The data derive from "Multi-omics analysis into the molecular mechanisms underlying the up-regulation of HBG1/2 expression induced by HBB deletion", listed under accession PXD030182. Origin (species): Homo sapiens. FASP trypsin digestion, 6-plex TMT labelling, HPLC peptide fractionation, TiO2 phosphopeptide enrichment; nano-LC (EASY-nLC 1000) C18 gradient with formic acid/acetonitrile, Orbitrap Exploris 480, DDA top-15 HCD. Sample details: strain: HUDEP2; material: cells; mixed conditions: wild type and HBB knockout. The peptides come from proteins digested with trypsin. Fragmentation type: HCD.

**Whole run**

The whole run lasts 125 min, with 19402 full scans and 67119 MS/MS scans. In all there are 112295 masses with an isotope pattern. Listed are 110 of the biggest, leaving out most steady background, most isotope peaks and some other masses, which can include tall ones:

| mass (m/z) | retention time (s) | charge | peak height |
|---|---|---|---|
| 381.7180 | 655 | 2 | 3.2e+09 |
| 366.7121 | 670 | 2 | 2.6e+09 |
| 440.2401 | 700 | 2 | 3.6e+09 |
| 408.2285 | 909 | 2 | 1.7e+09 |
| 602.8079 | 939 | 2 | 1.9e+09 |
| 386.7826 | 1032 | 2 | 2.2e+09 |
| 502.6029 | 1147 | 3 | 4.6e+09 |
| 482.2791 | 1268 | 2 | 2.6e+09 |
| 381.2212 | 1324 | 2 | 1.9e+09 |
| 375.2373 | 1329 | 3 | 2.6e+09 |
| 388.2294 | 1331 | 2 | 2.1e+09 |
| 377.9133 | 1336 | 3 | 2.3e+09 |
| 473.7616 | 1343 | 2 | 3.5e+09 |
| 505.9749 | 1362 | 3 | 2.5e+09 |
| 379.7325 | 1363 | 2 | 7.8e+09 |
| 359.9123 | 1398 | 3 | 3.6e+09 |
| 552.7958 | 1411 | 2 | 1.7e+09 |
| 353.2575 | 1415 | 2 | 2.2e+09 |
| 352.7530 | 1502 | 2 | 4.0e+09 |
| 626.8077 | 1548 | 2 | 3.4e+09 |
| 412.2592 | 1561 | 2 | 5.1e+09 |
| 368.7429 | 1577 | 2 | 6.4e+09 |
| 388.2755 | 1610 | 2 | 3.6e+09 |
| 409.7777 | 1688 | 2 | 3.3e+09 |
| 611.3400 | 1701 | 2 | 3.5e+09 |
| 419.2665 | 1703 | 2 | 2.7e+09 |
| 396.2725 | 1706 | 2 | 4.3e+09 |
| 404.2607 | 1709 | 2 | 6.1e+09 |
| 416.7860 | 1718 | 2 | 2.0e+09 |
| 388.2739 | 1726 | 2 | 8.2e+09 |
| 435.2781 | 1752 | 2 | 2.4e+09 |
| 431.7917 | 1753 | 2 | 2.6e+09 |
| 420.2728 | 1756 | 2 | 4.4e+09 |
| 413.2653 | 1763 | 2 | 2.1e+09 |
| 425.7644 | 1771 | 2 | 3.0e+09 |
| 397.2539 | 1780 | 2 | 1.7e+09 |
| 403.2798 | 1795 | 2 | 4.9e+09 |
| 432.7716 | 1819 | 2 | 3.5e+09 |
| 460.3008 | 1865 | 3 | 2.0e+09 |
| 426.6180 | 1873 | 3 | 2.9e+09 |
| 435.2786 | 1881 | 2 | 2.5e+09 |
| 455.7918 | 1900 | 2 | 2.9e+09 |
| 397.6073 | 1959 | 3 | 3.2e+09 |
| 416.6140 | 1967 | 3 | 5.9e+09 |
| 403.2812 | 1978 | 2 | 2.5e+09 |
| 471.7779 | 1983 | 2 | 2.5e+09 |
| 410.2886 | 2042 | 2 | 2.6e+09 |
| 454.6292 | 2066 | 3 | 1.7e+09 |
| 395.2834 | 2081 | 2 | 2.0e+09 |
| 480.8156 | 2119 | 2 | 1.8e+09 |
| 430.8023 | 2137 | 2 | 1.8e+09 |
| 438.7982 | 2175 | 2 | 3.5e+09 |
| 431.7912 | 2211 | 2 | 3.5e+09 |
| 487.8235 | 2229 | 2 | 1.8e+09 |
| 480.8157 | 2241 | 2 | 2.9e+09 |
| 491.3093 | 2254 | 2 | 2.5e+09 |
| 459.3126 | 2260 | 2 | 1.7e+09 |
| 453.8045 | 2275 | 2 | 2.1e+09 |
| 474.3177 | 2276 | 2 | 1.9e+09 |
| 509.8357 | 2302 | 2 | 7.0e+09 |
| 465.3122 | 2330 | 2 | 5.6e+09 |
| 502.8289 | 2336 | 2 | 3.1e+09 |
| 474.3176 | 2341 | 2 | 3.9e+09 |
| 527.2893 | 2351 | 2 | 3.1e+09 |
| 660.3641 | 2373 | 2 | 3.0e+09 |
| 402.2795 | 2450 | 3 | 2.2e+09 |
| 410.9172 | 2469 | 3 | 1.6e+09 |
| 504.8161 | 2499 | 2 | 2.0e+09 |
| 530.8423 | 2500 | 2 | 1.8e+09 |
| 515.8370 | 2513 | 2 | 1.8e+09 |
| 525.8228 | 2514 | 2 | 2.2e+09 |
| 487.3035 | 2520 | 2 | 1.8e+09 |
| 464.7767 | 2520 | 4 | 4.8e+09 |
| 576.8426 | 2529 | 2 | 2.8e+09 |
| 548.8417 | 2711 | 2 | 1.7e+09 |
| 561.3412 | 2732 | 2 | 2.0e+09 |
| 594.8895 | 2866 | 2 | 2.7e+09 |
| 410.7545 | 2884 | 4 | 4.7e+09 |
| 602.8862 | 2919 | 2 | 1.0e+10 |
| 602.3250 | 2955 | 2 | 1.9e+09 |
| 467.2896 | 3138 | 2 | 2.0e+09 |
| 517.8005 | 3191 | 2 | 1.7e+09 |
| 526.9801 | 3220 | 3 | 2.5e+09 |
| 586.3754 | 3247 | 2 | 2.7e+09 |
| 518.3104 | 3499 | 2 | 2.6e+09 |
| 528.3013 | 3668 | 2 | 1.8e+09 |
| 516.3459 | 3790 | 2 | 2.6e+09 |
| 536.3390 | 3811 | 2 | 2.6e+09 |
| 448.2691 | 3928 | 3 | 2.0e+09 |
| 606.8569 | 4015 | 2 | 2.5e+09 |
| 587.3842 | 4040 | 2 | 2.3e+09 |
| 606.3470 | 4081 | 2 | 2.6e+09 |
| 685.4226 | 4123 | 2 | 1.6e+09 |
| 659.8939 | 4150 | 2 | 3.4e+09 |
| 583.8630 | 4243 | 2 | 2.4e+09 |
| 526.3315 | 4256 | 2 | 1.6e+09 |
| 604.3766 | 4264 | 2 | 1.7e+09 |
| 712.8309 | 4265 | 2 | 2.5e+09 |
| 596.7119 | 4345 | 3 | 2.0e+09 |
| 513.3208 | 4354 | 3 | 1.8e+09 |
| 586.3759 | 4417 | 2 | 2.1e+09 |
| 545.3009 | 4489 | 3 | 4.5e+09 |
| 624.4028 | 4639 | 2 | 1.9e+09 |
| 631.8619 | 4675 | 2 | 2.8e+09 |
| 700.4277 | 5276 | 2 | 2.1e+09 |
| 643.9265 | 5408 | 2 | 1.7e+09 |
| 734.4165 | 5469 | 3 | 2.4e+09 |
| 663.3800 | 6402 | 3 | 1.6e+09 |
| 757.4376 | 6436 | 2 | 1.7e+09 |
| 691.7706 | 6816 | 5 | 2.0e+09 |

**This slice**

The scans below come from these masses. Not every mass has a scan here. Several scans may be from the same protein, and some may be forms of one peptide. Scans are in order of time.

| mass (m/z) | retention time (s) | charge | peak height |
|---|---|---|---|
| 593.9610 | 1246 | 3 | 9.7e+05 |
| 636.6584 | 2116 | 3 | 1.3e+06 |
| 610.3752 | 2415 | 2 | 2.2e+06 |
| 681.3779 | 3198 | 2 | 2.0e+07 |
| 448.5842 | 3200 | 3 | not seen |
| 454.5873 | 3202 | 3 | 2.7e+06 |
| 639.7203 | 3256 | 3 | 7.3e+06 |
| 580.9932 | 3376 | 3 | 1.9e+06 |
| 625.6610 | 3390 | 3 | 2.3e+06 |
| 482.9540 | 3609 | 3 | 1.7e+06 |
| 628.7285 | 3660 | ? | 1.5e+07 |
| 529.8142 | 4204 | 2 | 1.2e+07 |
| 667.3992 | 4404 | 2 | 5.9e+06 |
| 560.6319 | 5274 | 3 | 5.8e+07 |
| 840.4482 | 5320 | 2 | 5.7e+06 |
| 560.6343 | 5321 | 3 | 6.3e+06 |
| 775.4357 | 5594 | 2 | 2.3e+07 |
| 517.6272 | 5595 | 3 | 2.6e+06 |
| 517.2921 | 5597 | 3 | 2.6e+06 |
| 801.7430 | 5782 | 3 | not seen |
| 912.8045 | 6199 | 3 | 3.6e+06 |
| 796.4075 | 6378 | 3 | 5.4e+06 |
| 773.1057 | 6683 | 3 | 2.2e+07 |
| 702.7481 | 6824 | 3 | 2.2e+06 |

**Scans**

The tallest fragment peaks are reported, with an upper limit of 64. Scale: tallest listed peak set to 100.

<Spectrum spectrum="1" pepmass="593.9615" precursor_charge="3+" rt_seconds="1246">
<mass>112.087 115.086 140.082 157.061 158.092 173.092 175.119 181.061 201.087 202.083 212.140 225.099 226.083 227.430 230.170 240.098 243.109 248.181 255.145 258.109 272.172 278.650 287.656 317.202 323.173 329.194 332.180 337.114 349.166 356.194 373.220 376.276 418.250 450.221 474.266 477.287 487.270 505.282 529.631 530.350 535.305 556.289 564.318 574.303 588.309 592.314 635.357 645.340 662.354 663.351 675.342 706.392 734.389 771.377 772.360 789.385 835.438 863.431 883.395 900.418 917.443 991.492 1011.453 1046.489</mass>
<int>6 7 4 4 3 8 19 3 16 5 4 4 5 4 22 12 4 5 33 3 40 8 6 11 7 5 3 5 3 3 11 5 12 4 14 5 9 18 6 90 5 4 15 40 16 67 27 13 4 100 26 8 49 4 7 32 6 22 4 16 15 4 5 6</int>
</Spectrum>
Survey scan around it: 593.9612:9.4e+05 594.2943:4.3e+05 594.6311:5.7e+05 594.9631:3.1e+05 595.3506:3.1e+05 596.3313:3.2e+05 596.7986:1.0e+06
Proposed sequence: [+229.1629]-SQEPIYSEEASGPR at M+1
Reliability: 50%
Also possible: none in contention
Source protein: KICSTOR complex protein SZT2 (SZT2, Q5T011), if the peptide is right
Assignments: y1 = 175.119, y2 = 272.172, y3 = 329.194, b1 = 317.202, b3 = 574.303, y1-NH3 = 158.092, y2-NH3 = 255.145, b3-H2O = 556.289, Imm-R-NH3 = 112.087, tag ion = 230.170

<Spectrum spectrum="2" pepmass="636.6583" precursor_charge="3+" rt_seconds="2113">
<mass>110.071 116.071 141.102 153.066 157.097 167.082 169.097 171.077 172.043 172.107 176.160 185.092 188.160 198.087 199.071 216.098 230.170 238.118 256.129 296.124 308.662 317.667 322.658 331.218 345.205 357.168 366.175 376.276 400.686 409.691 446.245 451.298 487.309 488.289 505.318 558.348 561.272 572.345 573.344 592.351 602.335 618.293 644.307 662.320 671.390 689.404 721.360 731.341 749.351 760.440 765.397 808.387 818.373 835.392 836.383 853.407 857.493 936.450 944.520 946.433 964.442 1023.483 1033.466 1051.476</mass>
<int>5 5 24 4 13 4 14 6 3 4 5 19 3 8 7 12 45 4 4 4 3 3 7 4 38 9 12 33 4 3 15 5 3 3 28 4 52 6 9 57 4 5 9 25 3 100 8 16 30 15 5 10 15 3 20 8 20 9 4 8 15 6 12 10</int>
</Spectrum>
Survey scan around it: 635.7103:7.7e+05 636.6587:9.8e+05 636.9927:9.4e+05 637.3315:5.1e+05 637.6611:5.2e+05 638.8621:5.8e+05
Proposed sequence: [+229.1629]-TDDTSSQSPAPSEK[+229.1629]
Reliability: 99%
Also possible: none in contention
Source protein: Ski oncogene (SKI, P12755)
Assignments: y1 = 376.276, y2 = 505.318, y3 = 592.351, y4 = 689.404, y4++ = 345.205, y5 = 760.440, y6 = 857.493, y7 = 944.520, b1 = 331.218, b2 = 446.245, b3 = 561.272, b4 = 662.320, b5 = 749.351, b6 = 836.383, b7 = 964.442, b8 = 1051.476, y2-H2O = 487.309, y2-NH3 = 488.289, y4-H2O = 671.390, b4-H2O = 644.307, b5-H2O = 731.341, b6-H2O = 818.373, b7-H2O = 946.433, b8-H2O = 1033.466, a5 = 721.360, a6 = 808.387, a7 = 936.450, a8 = 1023.483, internal PA-CO = 141.102, internal SP-CO = 157.097, internal SP-H2O = 167.082, internal PA = 169.097, internal SP = 185.092, internal SQ-H2O = 198.087, internal SQ = 216.098, internal SPA-H2O = 238.118, internal SPA = 256.129, tag ion = 230.170

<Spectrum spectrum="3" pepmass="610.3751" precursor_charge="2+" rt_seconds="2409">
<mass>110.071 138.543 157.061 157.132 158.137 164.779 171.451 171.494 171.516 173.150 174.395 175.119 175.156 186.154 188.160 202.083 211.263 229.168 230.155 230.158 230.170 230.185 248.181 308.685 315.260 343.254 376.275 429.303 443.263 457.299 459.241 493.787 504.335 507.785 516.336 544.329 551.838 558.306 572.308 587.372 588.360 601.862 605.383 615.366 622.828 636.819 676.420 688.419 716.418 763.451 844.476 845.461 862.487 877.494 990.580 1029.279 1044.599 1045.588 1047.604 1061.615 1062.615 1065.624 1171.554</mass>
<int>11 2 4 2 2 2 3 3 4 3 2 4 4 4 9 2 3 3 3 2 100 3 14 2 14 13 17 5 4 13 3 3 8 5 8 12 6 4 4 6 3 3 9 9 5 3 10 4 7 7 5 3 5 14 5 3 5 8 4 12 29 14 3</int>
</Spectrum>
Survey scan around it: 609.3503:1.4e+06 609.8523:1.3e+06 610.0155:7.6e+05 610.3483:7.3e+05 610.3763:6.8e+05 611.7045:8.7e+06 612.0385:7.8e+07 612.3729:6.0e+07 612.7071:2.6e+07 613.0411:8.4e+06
Proposed sequence: [+229.1629]-LNSATQK[+229.1629]
Reliability: 99%
Also possible: none in contention
Source protein: Pre-mRNA-splicing factor 18 (PRPF18, Q99633)
Assignments: y1 = 376.275, y2 = 504.335, y3 = 605.383, y4 = 676.420, y5 = 763.451, y6 = 877.494, b1 = 343.254, b2 = 457.299, b3 = 544.329, b4 = 615.366, b5 = 716.418, b6 = 844.476, y3-H2O = 587.372, y3-NH3 = 588.360, a1 = 315.260, a2 = 429.303, a3 = 516.336, a5 = 688.419, prec-NH3++ = 601.862, tag ion = 230.170

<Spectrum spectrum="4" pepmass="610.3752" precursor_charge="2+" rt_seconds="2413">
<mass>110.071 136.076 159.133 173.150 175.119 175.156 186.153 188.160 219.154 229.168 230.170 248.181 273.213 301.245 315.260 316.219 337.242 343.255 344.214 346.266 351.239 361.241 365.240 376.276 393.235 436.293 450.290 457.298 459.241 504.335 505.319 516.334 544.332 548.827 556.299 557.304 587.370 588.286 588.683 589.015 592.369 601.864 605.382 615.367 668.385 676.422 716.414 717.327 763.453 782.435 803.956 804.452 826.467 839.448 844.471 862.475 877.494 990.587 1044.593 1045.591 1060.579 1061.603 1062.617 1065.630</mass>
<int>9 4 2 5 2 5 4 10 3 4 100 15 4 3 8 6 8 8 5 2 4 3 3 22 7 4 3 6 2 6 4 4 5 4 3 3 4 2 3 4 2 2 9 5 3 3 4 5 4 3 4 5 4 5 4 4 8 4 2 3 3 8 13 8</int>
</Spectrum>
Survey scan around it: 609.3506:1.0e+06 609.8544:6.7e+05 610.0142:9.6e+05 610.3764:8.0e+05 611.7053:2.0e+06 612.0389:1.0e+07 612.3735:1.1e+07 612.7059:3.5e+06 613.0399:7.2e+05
The same precursor as scan 3 and at about the same time. Shared peaks include scan 3's b5, b6, y1, y2, y3, y4, y5 and y6.
Proposed sequence: [+229.1629]-LNSATQK[+229.1629]
Reliability: 99%
Also possible: none in contention
Source protein: Pre-mRNA-splicing factor 18 (PRPF18, Q99633)
Assignments: y1 = 376.276, y2 = 504.335, y3 = 605.382, y4 = 676.422, y5 = 763.453, y6 = 877.494, b1 = 343.255, b2 = 457.298, b3 = 544.332, b4 = 615.367, b5 = 716.414, b6 = 844.471, y3-H2O = 587.370, b6-H2O = 826.467, a1 = 315.260, a3 = 516.334, prec-NH3++ = 601.864, tag ion = 230.170

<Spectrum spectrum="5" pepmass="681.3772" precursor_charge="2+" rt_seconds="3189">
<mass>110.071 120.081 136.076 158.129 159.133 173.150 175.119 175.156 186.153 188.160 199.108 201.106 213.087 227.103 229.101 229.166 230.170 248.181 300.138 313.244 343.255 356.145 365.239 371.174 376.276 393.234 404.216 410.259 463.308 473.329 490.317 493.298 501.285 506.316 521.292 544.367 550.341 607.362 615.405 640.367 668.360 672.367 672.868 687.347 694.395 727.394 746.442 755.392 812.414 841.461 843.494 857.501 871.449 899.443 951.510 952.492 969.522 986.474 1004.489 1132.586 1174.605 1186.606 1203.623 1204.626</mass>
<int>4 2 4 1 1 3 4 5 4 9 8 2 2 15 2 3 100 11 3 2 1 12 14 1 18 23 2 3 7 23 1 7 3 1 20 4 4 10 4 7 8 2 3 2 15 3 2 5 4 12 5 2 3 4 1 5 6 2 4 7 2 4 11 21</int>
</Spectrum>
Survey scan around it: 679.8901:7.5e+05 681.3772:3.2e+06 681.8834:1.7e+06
Proposed sequence: [+229.1629]-YQFSGSSK[+229.1629]
Reliability: 99%
Also possible: none in contention
Source protein: von Willebrand factor A domain-containing protein 5A (VWA5A, O00534)
Assignments: y1 = 376.276, y2 = 463.308, y3 = 550.341, y4 = 607.362, y5 = 694.395, y6 = 841.461, y7 = 969.522, b1 = 393.234, b2 = 521.292, b3 = 668.360, b4 = 755.392, b5 = 812.414, b6 = 899.443, b7 = 986.474, y7-H2O = 951.510, y7-NH3 = 952.492, a1 = 365.239, a2 = 493.298, a3 = 640.367, a4 = 727.394, a6 = 871.449, prec-H2O++ = 672.367, prec-NH3++ = 672.868, Imm-F = 120.081, Imm-Y = 136.076, tag ion = 230.170

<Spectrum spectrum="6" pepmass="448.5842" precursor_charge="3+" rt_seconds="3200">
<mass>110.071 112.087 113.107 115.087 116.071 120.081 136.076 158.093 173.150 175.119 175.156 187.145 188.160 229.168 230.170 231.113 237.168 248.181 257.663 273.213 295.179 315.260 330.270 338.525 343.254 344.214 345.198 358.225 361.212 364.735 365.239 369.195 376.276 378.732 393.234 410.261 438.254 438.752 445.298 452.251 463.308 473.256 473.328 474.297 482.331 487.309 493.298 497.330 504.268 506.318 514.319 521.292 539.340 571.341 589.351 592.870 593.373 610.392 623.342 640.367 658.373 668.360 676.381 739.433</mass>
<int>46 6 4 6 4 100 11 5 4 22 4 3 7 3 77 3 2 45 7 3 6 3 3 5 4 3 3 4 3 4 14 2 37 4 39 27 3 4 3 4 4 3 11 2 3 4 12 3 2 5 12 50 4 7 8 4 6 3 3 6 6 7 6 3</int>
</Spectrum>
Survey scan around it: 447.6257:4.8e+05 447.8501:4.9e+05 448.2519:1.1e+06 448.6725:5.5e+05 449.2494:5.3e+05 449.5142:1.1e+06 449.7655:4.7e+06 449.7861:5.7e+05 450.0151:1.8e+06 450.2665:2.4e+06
Against scan 5, this peptide measures about 18.01 Da lighter. Shared peaks include that scan's b1, b2, b3, y1 and y2. Moved by the same mass: scan 5's y4 to 589.351, y5 to 676.381.
Proposed sequence: [+229.1629]-YQFSGS[-18.0106]SK[+229.1629]
Reliability: 85%
Also possible: none in contention
Source protein: von Willebrand factor A domain-containing protein 5A (VWA5A, O00534)
Assignments: y1 = 376.276, y2 = 463.308, y4 = 589.351, y4++ = 295.179, y5 = 676.381, b1 = 393.234, b2 = 521.292, b3 = 668.360, y2-H2O = 445.298, y3-H2O = 514.319, y3-H2O++ = 257.663, y4-H2O = 571.341, y5-H2O = 658.373, b2-NH3 = 504.268, a1 = 365.239, a2 = 493.298, a3 = 640.367, Imm-F = 120.081, Imm-Y = 136.076, tag ion = 230.170

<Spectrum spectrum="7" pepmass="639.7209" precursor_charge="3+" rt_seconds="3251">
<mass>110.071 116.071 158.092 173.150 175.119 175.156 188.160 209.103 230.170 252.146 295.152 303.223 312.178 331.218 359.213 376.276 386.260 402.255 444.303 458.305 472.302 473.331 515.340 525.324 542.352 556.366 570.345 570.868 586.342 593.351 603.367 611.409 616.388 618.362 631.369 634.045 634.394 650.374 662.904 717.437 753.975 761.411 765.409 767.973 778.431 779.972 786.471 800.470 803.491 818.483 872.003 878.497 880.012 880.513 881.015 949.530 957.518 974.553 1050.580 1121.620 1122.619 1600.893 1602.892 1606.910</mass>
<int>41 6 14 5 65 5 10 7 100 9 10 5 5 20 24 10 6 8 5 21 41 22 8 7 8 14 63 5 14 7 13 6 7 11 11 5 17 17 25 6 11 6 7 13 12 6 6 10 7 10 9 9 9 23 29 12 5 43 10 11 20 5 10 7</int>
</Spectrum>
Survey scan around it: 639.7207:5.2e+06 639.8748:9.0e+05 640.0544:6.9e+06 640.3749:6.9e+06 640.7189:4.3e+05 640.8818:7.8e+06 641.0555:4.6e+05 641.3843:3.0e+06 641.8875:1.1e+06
Proposed sequence: [+229.1629]-ELNK[+229.1629]PVQGPLAHR
Reliability: 99%
Also possible: none in contention
Source protein: von Willebrand factor A domain-containing protein 5A (VWA5A, O00534)
Assignments: y1 = 175.119, y2 = 312.178, y5 = 593.351, y6 = 650.374, y7 = 778.431, y9 = 974.553, y12++ = 779.972, b1 = 359.213, b2 = 472.302, b3 = 586.342, b7++ = 634.394, b8++ = 662.904, b10++ = 767.973, b11++ = 803.491, y1-NH3 = 158.092, y2-NH3 = 295.152, y7-NH3 = 761.411, a1 = 331.218, a2 = 444.303, prec-NH3+++ = 634.045, internal AH = 209.103, Imm-H = 110.071, tag ion = 230.170
Probable co-eluting peptide: [+229.1629]-TALTTTISSR/2 at m/z 640.38, with b2 = 402.255, b3 = 515.340, b4 = 616.388, b5 = 717.437, y7 = 765.409, b6 = 818.483, y8 = 878.497, y9 = 949.530

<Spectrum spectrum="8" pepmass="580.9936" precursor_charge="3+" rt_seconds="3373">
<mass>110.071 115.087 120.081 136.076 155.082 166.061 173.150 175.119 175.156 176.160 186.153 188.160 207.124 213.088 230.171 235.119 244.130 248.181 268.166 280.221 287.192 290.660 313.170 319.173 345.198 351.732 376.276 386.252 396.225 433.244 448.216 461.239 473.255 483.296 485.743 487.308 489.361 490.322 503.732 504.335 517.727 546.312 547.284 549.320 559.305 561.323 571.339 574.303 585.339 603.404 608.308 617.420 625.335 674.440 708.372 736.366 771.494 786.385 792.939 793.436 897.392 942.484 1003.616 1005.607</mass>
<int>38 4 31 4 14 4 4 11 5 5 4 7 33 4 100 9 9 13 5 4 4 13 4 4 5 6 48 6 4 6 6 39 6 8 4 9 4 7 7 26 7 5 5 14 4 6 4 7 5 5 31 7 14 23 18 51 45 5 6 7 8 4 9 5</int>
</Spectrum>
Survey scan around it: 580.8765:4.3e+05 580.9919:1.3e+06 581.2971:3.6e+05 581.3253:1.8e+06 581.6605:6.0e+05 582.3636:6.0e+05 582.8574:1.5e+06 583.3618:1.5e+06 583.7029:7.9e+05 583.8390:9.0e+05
Proposed sequence: [+229.1629]-GC[+71.0371]FQPHPGLQK[+229.1629]
Reliability: 90%
Also possible: none in contention
Source protein: Ski oncogene (SKI, P12755)
Assignments: y1 = 376.276, y2 = 504.335, y3 = 617.420, y4 = 674.440, y5 = 771.494, y5++ = 386.252, y7 = 1005.607, b1 = 287.192, b2 = 461.239, b3 = 608.308, b4 = 736.366, b6++ = 485.743, y2-NH3 = 487.308, a2 = 433.244, a4 = 708.372, internal PG = 155.082, internal PH-CO = 207.124, internal PH = 235.119, internal PGL = 268.166, internal PGLQ = 396.225, Imm-H = 110.071, Imm-F = 120.081, tag ion = 230.171

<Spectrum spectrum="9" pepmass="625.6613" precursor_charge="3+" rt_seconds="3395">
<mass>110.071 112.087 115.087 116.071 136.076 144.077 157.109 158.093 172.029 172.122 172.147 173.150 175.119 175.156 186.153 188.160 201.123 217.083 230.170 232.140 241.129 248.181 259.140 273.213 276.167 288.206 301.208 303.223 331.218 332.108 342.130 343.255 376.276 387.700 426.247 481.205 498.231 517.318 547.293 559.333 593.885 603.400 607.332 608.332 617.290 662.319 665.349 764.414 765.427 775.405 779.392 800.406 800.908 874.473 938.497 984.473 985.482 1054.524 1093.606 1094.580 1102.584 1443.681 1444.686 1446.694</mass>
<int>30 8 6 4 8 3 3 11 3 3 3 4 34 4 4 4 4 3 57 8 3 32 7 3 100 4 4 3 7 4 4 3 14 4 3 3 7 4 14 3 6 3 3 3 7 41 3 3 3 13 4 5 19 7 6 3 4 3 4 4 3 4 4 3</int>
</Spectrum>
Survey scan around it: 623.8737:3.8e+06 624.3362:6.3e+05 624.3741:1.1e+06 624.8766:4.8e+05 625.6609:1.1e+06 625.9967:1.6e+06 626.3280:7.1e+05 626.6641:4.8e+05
Proposed sequence: [+229.1629]-TTDDIVLDRPEDTR
Reliability: 99%
Also possible: none in contention
Source protein: KICSTOR complex protein SZT2 (SZT2, Q5T011)
Assignments: y1 = 175.119, y2 = 276.167, y5 = 617.290, y10++ = 607.332, b1 = 331.218, b3 = 547.293, b4 = 662.319, b5 = 775.405, b6 = 874.473, b8 = 1102.584, b12++ = 800.406, y1-H2O = 157.109, y1-NH3 = 158.093, y2-NH3 = 259.140, y8-NH3 = 984.473, a1 = 303.223, internal TD = 217.083, internal TDD = 332.108, internal PED = 342.130, internal DRPE = 498.231, Imm-R-NH3 = 112.087, tag ion = 230.170

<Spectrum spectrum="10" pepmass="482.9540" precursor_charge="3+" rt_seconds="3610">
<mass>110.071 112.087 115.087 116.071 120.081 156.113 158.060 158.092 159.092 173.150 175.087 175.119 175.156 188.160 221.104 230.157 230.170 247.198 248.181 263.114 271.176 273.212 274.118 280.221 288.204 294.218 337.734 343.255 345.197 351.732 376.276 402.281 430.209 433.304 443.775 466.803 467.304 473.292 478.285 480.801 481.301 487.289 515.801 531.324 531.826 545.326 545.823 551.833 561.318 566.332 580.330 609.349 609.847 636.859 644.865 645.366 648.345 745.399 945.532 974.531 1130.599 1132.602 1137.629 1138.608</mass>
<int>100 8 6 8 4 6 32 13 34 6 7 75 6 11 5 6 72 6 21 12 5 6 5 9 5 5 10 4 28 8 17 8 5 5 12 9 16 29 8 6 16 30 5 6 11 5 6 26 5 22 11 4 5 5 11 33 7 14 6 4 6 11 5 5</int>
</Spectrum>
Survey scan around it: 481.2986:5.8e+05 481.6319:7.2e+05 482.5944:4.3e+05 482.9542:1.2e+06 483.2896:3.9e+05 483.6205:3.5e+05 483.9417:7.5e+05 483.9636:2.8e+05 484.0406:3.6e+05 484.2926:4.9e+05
Proposed sequence: [+229.1629]-DK[+229.1629]PSSWLR
Reliability: 99%
Also possible: none in contention
Source protein: Ski oncogene (SKI, P12755)
Assignments: y1 = 175.119, y2 = 288.204, y4 = 561.318, y5 = 648.345, y6 = 745.399, y7++ = 551.833, b1 = 345.197, b2++ = 351.732, b4++ = 443.775, b5++ = 487.289, b6++ = 580.330, y1-NH3 = 158.092, y2-NH3 = 271.176, b5-H2O++ = 478.285, Imm-R-NH3 = 112.087, Imm-W = 159.092, tag ion = 230.170

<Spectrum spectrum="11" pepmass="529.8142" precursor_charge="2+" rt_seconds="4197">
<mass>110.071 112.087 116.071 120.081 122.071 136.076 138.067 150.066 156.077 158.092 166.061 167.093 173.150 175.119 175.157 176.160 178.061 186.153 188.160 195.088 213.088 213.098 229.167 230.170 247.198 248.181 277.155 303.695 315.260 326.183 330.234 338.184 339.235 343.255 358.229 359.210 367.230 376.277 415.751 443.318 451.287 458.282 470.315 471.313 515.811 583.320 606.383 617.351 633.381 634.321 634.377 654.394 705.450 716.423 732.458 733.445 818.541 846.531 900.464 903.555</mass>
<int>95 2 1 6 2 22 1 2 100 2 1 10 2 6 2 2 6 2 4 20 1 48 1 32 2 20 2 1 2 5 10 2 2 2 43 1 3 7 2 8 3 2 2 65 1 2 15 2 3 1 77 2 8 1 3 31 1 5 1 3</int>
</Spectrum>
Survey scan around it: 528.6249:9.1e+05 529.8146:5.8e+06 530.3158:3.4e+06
Proposed sequence: [+229.1629]-QLYVLGH
Reliability: 98%
Also possible: none in contention
Source protein: Ubiquitin-like modifier-activating enzyme 1 (UBA1, P22314)
Assignments: y1 = 156.077, y2 = 213.098, y3 = 326.183, b1 = 358.229, b2 = 471.313, b3 = 634.377, b4 = 733.445, b5 = 846.531, b6 = 903.555, y1-H2O = 138.067, y2-H2O = 195.088, b3-NH3 = 617.351, b4-NH3 = 716.423, a1 = 330.234, a2 = 443.318, a3 = 606.383, a4 = 705.450, a5 = 818.541, internal LY = 277.155, Imm-H = 110.071, Imm-Y = 136.076, tag ion = 230.170

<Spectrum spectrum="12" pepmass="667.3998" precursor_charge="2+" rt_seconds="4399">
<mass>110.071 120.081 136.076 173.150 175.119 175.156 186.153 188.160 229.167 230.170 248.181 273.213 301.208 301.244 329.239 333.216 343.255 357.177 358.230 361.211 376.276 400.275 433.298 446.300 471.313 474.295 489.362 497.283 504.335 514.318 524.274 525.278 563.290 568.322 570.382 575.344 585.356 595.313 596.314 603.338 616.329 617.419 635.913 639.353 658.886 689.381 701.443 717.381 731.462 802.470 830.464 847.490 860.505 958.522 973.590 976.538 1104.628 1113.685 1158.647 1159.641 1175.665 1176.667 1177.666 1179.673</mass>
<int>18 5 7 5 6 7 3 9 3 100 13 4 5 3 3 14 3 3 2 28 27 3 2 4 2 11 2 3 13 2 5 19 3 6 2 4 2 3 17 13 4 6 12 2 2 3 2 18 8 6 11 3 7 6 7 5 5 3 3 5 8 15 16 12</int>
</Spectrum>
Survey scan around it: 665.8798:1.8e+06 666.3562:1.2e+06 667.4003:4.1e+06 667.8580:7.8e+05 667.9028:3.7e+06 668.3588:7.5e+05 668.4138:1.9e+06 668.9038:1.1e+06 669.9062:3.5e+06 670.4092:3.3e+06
Proposed sequence: [+229.1629]-AWELTQK[+229.1629]
Reliability: 20%
Also possible: [+229.1629]-AWETLQK[+229.1629] 20%
Source protein: Glycogen phosphorylase, liver form (PYGL, P06737), if the peptide is right
Assignments (best match): y1 = 376.276, y2 = 504.335, b1 = 301.208, b3 = 616.329, b5 = 830.464, b6 = 958.522, y4-NH3 = 701.443, a1 = 273.213, a5 = 802.470, prec-NH3++ = 658.886, tag ion = 230.170

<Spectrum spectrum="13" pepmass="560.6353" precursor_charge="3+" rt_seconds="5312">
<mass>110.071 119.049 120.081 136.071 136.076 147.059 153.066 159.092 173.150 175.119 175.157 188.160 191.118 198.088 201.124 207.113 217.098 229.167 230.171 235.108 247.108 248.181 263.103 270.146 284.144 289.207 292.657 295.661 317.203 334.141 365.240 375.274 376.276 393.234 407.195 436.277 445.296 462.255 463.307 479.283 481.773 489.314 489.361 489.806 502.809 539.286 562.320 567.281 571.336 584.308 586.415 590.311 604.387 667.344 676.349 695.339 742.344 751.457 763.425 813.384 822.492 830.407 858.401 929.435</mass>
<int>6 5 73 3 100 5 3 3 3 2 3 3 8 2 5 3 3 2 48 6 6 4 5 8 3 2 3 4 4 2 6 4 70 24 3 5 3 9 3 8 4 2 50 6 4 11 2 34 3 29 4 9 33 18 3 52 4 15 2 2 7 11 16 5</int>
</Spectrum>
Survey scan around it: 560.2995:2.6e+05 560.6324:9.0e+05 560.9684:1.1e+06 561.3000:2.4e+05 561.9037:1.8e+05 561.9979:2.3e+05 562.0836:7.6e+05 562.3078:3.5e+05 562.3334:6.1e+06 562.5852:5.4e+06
Proposed sequence: [+229.1629]-YC[+71.0371]QYAFDLK[+229.1629]
Reliability: 90%
Also possible: none in contention
Source protein: Mothers against decapentaplegic homolog 4 (SMAD4, Q13485)
Assignments: y1 = 376.276, y2 = 489.361, y3 = 604.387, y4 = 751.457, y5 = 822.492, b1 = 393.234, b2 = 567.281, b3 = 695.339, b4 = 858.401, b5 = 929.435, a1 = 365.240, a2 = 539.286, a3 = 667.344, a4 = 830.407, internal YA-CO = 207.113, internal YA = 235.108, internal FD = 263.103, internal AFD = 334.141, Imm-F = 120.081, Imm-Y = 136.076, tag ion = 230.171

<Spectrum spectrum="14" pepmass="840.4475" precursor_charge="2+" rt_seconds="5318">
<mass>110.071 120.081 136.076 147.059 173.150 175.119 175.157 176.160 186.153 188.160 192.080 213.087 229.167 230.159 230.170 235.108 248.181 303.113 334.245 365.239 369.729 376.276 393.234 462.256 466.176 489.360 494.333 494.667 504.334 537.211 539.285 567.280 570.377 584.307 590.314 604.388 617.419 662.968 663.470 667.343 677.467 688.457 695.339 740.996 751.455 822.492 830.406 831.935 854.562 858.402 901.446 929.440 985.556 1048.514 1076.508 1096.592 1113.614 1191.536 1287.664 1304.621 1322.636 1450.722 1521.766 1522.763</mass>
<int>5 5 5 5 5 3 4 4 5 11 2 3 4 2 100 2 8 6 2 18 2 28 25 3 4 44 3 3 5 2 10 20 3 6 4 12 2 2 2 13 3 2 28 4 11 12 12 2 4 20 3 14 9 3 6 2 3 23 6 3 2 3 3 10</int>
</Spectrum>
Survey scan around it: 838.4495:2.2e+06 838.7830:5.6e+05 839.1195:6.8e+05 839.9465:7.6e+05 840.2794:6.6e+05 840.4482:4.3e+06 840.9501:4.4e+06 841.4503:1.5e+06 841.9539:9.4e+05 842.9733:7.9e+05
Same neutral mass as scan 13, at another charge and at about the same time. The peaks in common include that scan's b3, b4, b5, y1, y2, y3, y4 and y5.
Proposed sequence: [+229.1629]-YC[+71.0371]QYAFDLK[+229.1629]
Reliability: 90%
Also possible: none in contention
Source protein: Mothers against decapentaplegic homolog 4 (SMAD4, Q13485)
Assignments: y1 = 376.276, y2 = 489.360, y3 = 604.388, y4 = 751.455, y5 = 822.492, y6 = 985.556, y7 = 1113.614, y8 = 1287.664, b1 = 393.234, b2 = 567.280, b3 = 695.339, b4 = 858.402, b5 = 929.440, b6 = 1076.508, b7 = 1191.536, b8 = 1304.621, y7-NH3 = 1096.592, a1 = 365.239, a2 = 539.285, a3 = 667.343, a4 = 830.406, a5 = 901.446, a6 = 1048.514, prec-NH3++ = 831.935, internal YA = 235.108, internal C[+71.0371]Q = 303.113, internal C[+71.0371]QY = 466.176, internal C[+71.0371]QYA = 537.211, Imm-F = 120.081, Imm-Y = 136.076, tag ion = 230.170

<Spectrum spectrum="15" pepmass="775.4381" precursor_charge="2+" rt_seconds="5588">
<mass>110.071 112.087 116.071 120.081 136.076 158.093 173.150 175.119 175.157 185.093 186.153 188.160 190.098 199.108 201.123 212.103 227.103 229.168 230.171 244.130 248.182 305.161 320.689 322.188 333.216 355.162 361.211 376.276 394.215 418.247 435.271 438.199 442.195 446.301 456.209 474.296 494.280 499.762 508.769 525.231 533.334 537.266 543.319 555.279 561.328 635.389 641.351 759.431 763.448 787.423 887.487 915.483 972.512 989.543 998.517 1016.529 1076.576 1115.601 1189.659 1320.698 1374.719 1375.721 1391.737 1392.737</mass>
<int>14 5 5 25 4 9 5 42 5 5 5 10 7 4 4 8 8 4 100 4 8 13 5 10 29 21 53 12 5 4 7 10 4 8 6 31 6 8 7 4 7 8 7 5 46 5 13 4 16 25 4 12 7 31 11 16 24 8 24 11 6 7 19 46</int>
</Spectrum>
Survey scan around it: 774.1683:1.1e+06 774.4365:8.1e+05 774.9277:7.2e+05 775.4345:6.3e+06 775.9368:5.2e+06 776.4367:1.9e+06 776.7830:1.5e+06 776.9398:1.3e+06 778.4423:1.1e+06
Proposed sequence: [+229.1629]-MLSPEQTVIFR
Reliability: 99%
Also possible: none in contention
Source protein: von Willebrand factor A domain-containing protein 5A (VWA5A, O00534)
Assignments: y1 = 175.119, y2 = 322.188, y3 = 435.271, y5 = 635.389, y6 = 763.448, y8 = 989.543, y9 = 1076.576, y10 = 1189.659, b1 = 361.211, b2 = 474.296, b3 = 561.328, b5 = 787.423, b6 = 915.483, b7 = 1016.529, b8 = 1115.601, y1-NH3 = 158.093, y2-NH3 = 305.161, y3-NH3 = 418.247, y8-NH3 = 972.512, b3-H2O = 543.319, b7-H2O = 998.517, a1 = 333.216, a2 = 446.301, a3 = 533.334, a5 = 759.431, a6 = 887.487, internal SP = 185.093, internal PE-CO = 199.108, internal LS = 201.123, internal PE = 227.103, internal PEQ = 355.162, internal SPEQ = 442.195, internal PEQT = 456.209, internal PEQTV = 555.279, Imm-R-NH3 = 112.087, Imm-F = 120.081, tag ion = 230.171

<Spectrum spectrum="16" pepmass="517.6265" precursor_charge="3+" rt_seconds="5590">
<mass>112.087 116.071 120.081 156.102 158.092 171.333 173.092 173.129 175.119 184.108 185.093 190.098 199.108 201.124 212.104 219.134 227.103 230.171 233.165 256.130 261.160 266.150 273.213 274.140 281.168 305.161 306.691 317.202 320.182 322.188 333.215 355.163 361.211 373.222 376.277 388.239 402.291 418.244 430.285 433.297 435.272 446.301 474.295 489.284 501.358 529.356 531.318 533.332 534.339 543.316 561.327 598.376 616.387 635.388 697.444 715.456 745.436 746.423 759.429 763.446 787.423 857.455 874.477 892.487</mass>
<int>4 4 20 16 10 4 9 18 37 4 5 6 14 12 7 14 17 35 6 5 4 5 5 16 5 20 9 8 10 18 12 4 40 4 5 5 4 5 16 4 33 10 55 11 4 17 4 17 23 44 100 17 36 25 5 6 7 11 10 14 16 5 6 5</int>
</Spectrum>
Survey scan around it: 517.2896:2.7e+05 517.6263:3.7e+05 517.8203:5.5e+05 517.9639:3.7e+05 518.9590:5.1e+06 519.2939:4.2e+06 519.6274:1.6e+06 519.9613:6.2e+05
Proposed sequence: [+229.1629]-MLSPEQTVIFR at M+1
Reliability: 99%
Also possible: none in contention
Source protein: von Willebrand factor A domain-containing protein 5A (VWA5A, O00534)
Assignments: y1 = 175.119, y2 = 322.188, y3 = 435.272, y4 = 534.339, y5 = 635.388, y6 = 763.446, y7 = 892.487, b1 = 361.211, b2 = 474.295, b3 = 561.327, b5 = 787.423, y1-NH3 = 158.092, y2-NH3 = 305.161, y3-NH3 = 418.244, y6-H2O = 745.436, y6-NH3 = 746.423, y6-H2O++ = 373.222, y7-H2O = 874.477, b3-H2O = 543.316, a1 = 333.215, a2 = 446.301, a3 = 533.332, a5 = 759.429, internal LS-CO = 173.129, internal SP = 185.093, internal PE-CO = 199.108, internal LS = 201.124, internal PE = 227.103, internal IF-CO = 233.165, internal IF = 261.160, internal PEQ = 355.163, Imm-R-NH3 = 112.087, Imm-F = 120.081, tag ion = 230.171

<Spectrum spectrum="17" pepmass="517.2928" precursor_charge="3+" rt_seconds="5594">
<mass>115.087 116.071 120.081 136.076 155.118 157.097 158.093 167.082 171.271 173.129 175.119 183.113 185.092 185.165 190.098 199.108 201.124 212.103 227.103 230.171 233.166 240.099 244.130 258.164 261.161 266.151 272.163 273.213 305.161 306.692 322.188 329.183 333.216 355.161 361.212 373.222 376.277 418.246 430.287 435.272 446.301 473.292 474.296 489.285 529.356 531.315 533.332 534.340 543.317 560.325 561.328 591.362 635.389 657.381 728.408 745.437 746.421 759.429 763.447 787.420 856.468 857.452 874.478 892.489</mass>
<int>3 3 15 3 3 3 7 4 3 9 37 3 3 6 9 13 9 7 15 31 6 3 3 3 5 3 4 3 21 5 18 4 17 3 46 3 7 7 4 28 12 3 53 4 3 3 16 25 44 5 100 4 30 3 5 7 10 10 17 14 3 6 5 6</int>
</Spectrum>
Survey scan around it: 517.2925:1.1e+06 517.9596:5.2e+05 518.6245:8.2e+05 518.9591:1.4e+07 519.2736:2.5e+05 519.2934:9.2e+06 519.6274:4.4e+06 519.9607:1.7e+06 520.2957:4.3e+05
The same neutral mass as scan 15, at another charge and at about the same time. The peaks in common include scan 15's b2, b3, b5, y1, y2, y3, y5 and y6.
Proposed sequence: [+229.1629]-MLSPEQTVIFR
Reliability: 99%
Also possible: none in contention
Source protein: von Willebrand factor A domain-containing protein 5A (VWA5A, O00534)
Assignments: y1 = 175.119, y2 = 322.188, y3 = 435.272, y4 = 534.340, y5 = 635.389, y6 = 763.447, y7 = 892.489, b1 = 361.212, b2 = 474.296, b3 = 561.328, b5 = 787.420, y1-NH3 = 158.093, y2-NH3 = 305.161, y3-NH3 = 418.246, y6-H2O = 745.437, y6-NH3 = 746.421, y6-H2O++ = 373.222, y7-H2O = 874.478, b3-H2O = 543.317, a1 = 333.216, a2 = 446.301, a3 = 533.332, a5 = 759.429, internal SP-CO = 157.097, internal SP-H2O = 167.082, internal LS-CO = 173.129, internal LS-H2O = 183.113, internal SP = 185.092, internal PE-CO = 199.108, internal LS = 201.124, internal PE = 227.103, internal IF-CO = 233.166, internal IF = 261.161, internal QTV = 329.183, internal PEQ = 355.161, Imm-F = 120.081, tag ion = 230.171

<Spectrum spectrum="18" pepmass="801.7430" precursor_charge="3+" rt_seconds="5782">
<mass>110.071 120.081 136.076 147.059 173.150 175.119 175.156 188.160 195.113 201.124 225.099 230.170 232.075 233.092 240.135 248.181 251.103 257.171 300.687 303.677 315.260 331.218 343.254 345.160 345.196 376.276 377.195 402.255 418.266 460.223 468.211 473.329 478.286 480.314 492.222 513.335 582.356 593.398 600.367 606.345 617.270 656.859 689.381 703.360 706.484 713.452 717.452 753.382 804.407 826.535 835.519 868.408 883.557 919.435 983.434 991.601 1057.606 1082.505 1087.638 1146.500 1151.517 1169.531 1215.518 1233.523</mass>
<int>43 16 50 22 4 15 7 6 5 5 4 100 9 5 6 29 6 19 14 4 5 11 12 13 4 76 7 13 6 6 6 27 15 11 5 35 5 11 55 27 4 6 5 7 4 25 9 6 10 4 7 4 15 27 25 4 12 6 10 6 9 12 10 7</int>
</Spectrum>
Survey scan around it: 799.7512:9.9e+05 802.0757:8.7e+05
Proposed sequence: [+229.1629]-TFQM[+15.9949]DDYSLC[+71.0371]GLISHK[+229.1629]
Reliability: 90%
Also possible: none in contention
Source protein: von Willebrand factor A domain-containing protein 5A (VWA5A, O00534)
Assignments: y1 = 376.276, y2 = 513.335, y2++ = 257.171, y3 = 600.367, y3++ = 300.687, y4 = 713.452, y5 = 826.535, y6 = 883.557, y7 = 1057.606, b1 = 331.218, b2 = 478.286, b3 = 606.345, b4 = 753.382, b5 = 868.408, b6 = 983.434, b7 = 1146.500, b8 = 1233.523, y3-H2O = 582.356, b4-CH4SO = 689.381, b5-CH4SO = 804.407, b6-CH4SO = 919.435, b7-CH4SO = 1082.505, b8-CH4SO = 1169.531, b8-H2O = 1215.518, internal SL = 201.124, internal SH = 225.099, internal C[+71.0371]G = 232.075, internal YS-H2O = 233.092, internal YS = 251.103, internal LC[+71.0371]G = 345.160, Imm-H = 110.071, Imm-F = 120.081, Imm-Y = 136.076, tag ion = 230.170

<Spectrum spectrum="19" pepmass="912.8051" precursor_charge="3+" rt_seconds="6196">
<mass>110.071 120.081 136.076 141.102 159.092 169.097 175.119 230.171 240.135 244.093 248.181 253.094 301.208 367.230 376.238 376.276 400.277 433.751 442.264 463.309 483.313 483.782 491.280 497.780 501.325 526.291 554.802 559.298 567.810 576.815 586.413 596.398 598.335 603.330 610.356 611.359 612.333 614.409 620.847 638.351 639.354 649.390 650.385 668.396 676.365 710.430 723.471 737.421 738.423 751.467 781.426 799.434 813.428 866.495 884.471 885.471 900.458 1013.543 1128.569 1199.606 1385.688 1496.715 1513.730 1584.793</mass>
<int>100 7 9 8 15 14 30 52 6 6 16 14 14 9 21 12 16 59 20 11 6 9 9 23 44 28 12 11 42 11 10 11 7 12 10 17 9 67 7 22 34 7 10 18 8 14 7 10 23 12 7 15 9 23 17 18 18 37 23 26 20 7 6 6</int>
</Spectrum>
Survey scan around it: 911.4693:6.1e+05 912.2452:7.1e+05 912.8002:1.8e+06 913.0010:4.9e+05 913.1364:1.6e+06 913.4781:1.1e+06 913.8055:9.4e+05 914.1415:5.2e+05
Proposed sequence: [+229.1629]-AVTLHDQGTAQWADLSSQFYLR
Reliability: 99%
Also possible: none in contention
Source protein: Ubiquitin-like modifier-activating enzyme 1 (UBA1, P22314)
Assignments: y1 = 175.119, y4 = 598.335, y6 = 813.428, y7 = 900.458, y8 = 1013.543, y9 = 1128.569, y10 = 1199.606, y11 = 1385.688, y13 = 1584.793, b1 = 301.208, b2 = 400.277, b3 = 501.325, b4 = 614.409, b5 = 751.467, b5++ = 376.238, b6 = 866.495, b6++ = 433.751, b7++ = 497.780, b8++ = 526.291, b9++ = 576.815, b10++ = 612.333, b11++ = 676.365, y12-NH3 = 1496.715, b3-H2O = 483.313, b4-H2O = 596.398, b5-H2O++ = 367.230, b9-H2O++ = 567.810, b10-H2O++ = 603.330, a4 = 586.413, a5 = 723.471, internal DQ = 244.093, internal HD = 253.094, Imm-H = 110.071, Imm-F = 120.081, Imm-Y = 136.076, Imm-W = 159.092, tag ion = 230.171

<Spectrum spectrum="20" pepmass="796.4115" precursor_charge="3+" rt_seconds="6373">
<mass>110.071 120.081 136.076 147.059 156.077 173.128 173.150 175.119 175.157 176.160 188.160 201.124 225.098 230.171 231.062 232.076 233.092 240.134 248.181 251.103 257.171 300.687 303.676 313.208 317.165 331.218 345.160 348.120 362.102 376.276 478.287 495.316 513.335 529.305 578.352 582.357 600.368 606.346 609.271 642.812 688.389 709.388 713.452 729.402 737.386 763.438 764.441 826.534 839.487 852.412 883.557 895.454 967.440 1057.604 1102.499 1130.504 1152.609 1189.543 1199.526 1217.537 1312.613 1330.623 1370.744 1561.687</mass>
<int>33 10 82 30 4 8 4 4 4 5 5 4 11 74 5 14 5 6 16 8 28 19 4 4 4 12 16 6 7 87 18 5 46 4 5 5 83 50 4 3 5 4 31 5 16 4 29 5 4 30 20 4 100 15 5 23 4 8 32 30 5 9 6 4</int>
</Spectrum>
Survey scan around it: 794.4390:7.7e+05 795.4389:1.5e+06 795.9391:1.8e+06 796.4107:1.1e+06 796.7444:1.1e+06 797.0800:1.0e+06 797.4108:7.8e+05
Against scan 18, the neutral mass is about 15.99 Da lighter. Shared peaks include scan 18's y2, y2++, y3, y3++, y4, y5, y6 and y7. Shifted by that mass: that scan's b4 to 737.386, b5 to 852.412, b6 to 967.440, b7 to 1130.504, b8 to 1217.537.
Proposed sequence: [+229.1629]-TFQMDDYSLC[+71.0371]GLISHK[+229.1629]
Reliability: 90%
Also possible: none in contention
Source protein: von Willebrand factor A domain-containing protein 5A (VWA5A, O00534)
Assignments: y1 = 376.276, y2 = 513.335, y2++ = 257.171, y3 = 600.368, y3++ = 300.687, y4 = 713.452, y5 = 826.534, y6 = 883.557, y7 = 1057.604, y7++ = 529.305, b1 = 331.218, b2 = 478.287, b3 = 606.346, b4 = 737.386, b5 = 852.412, b6 = 967.440, b7 = 1130.504, b8 = 1217.537, b9 = 1330.623, b11 = 1561.687, y3-H2O = 582.357, b8-H2O = 1199.526, b9-H2O = 1312.613, a3 = 578.352, a4 = 709.388, a8 = 1189.543, internal SL-CO = 173.128, internal SL = 201.124, internal SH = 225.098, internal DD = 231.062, internal C[+71.0371]G = 232.076, internal YS-H2O = 233.092, internal YS = 251.103, internal LC[+71.0371]G = 345.160, internal MDD = 362.102, Imm-H = 110.071, Imm-F = 120.081, Imm-Y = 136.076, tag ion = 230.171

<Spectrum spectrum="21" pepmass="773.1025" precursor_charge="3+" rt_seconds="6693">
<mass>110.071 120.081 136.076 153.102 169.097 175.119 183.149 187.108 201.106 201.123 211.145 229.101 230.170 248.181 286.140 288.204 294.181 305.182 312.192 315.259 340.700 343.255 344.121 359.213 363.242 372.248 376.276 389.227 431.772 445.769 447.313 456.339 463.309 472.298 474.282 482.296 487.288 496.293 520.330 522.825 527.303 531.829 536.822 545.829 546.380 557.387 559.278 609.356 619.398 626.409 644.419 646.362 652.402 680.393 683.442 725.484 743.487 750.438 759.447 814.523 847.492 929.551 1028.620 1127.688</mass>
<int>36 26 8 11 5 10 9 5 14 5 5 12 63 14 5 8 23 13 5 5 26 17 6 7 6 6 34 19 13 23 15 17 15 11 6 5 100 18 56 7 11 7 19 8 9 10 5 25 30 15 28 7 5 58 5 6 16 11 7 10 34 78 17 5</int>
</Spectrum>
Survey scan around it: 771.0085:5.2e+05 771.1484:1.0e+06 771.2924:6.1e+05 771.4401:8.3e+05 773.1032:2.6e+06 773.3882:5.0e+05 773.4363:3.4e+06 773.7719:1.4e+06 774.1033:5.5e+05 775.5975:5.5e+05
Proposed sequence: [+229.1629]-LITSVADVVNNDPMVGSK[+229.1629]
Reliability: 99%
Also possible: none in contention
Source protein: Glycogen phosphorylase, liver form (PYGL, P06737)
Assignments: y1 = 376.276, y2 = 463.309, y3 = 520.330, y4 = 619.398, y5 = 750.438, y6 = 847.492, b1 = 343.255, b2 = 456.339, b3 = 557.387, b4 = 644.419, b5 = 743.487, b6 = 814.523, b7 = 929.551, b8 = 1028.620, b9 = 1127.688, b4-H2O = 626.409, b5-H2O = 725.484, a1 = 315.259, internal VAD = 286.140, internal NND = 344.121, tag ion = 230.170

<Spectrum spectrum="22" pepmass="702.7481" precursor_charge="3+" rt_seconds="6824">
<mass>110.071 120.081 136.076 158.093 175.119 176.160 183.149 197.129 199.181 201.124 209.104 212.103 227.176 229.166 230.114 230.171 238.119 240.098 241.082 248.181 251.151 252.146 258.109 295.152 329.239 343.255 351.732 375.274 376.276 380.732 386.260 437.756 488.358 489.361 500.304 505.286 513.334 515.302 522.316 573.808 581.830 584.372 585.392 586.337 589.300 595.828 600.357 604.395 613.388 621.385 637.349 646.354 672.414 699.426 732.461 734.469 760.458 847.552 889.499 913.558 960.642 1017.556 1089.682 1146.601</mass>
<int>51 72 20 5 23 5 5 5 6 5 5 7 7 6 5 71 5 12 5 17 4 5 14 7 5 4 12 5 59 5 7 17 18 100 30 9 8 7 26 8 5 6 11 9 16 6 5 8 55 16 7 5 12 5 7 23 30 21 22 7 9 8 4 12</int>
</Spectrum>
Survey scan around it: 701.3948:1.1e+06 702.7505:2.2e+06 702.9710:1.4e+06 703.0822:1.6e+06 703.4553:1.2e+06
Proposed sequence: [+229.1629]-GVNLFEQEIILVPIHR
Reliability: 99%
Also possible: none in contention
Source protein: Sentrin-specific protease 2 (SENP2, Q9HC62)
Assignments: y1 = 175.119, y4 = 522.316, y5 = 621.385, y6 = 734.469, y7 = 847.552, y8 = 960.642, y9 = 1089.682, b2 = 386.260, b3 = 500.304, b4 = 613.388, b5 = 760.458, b6 = 889.499, b7 = 1017.556, b8 = 1146.601, y1-NH3 = 158.093, y2-NH3 = 295.152, y4-NH3 = 505.286, a4 = 585.392, a5 = 732.461, internal VP = 197.129, internal II-CO = 199.181, internal II = 227.176, internal EQ-CO = 230.114, internal EQ-H2O = 240.098, internal IH = 251.151, internal EQ = 258.109, Imm-H = 110.071, Imm-F = 120.081, tag ion = 230.171

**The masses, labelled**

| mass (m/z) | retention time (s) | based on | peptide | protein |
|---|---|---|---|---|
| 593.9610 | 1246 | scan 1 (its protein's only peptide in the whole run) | [+229.1629]-SQEPIYSEEASGPR at M+1 (only a guess) | SZT2, if the peptide is right (rests on one peptide) |
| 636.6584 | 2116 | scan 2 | [+229.1629]-TDDTSSQSPAPSEK[+229.1629] | SKI |
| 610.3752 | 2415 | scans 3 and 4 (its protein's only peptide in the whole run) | [+229.1629]-LNSATQK[+229.1629] | PRPF18 (rests on one peptide) |
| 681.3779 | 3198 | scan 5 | [+229.1629]-YQFSGSSK[+229.1629] | VWA5A |
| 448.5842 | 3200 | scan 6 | [+229.1629]-YQFSGS[-18.0106]SK[+229.1629] | VWA5A |
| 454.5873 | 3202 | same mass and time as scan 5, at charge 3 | [+229.1629]-YQFSGSSK[+229.1629] | VWA5A |
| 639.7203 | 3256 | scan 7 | [+229.1629]-ELNK[+229.1629]PVQGPLAHR | VWA5A |
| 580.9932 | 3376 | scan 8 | [+229.1629]-GC[+71.0371]FQPHPGLQK[+229.1629] | SKI |
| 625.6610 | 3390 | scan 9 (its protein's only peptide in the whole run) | [+229.1629]-TTDDIVLDRPEDTR | SZT2 (rests on one peptide) |
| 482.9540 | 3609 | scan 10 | [+229.1629]-DK[+229.1629]PSSWLR | SKI |
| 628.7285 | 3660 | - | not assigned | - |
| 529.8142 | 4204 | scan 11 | [+229.1629]-QLYVLGH | UBA1 |
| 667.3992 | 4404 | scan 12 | [+229.1629]-AWELTQK[+229.1629] (only a guess) | PYGL, if the peptide is right |
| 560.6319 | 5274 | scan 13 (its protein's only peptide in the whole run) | [+229.1629]-YC[+71.0371]QYAFDLK[+229.1629] | SMAD4 (rests on one peptide) |
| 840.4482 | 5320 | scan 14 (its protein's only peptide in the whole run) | [+229.1629]-YC[+71.0371]QYAFDLK[+229.1629] | SMAD4 (rests on one peptide) |
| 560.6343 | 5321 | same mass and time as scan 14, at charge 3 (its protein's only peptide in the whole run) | [+229.1629]-YC[+71.0371]QYAFDLK[+229.1629] | SMAD4 (rests on one peptide) |
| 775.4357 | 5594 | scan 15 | [+229.1629]-MLSPEQTVIFR | VWA5A |
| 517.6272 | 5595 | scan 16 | [+229.1629]-MLSPEQTVIFR at M+1 | VWA5A |
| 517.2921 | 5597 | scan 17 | [+229.1629]-MLSPEQTVIFR | VWA5A |
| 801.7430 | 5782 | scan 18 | [+229.1629]-TFQM[+15.9949]DDYSLC[+71.0371]GLISHK[+229.1629] | VWA5A |
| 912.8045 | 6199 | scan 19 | [+229.1629]-AVTLHDQGTAQWADLSSQFYLR | UBA1 |
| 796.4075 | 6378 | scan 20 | [+229.1629]-TFQMDDYSLC[+71.0371]GLISHK[+229.1629] | VWA5A |
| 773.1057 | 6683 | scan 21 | [+229.1629]-LITSVADVVNNDPMVGSK[+229.1629] | PYGL |
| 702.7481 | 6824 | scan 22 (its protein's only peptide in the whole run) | [+229.1629]-GVNLFEQEIILVPIHR | SENP2 (rests on one peptide) |

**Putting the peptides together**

- Scans 2, 8 and 10: 3 peptides of Ski oncogene (SKI, P12755). These scans cover residues 9-19 and 336-357 of its 728 residues.
- Scans 5, 6, 7, 15, 16, 17, 18 and 20: 4 peptides of von Willebrand factor A domain-containing protein 5A (VWA5A, O00534). These scans cover residues 153-160, 483-493, 594-606 and 654-669 of its 786 residues.
- Scans 11 and 19: 2 peptides of Ubiquitin-like modifier-activating enzyme 1 (UBA1, P22314). These scans cover residues 58-64 and 98-119 of its 1058 residues.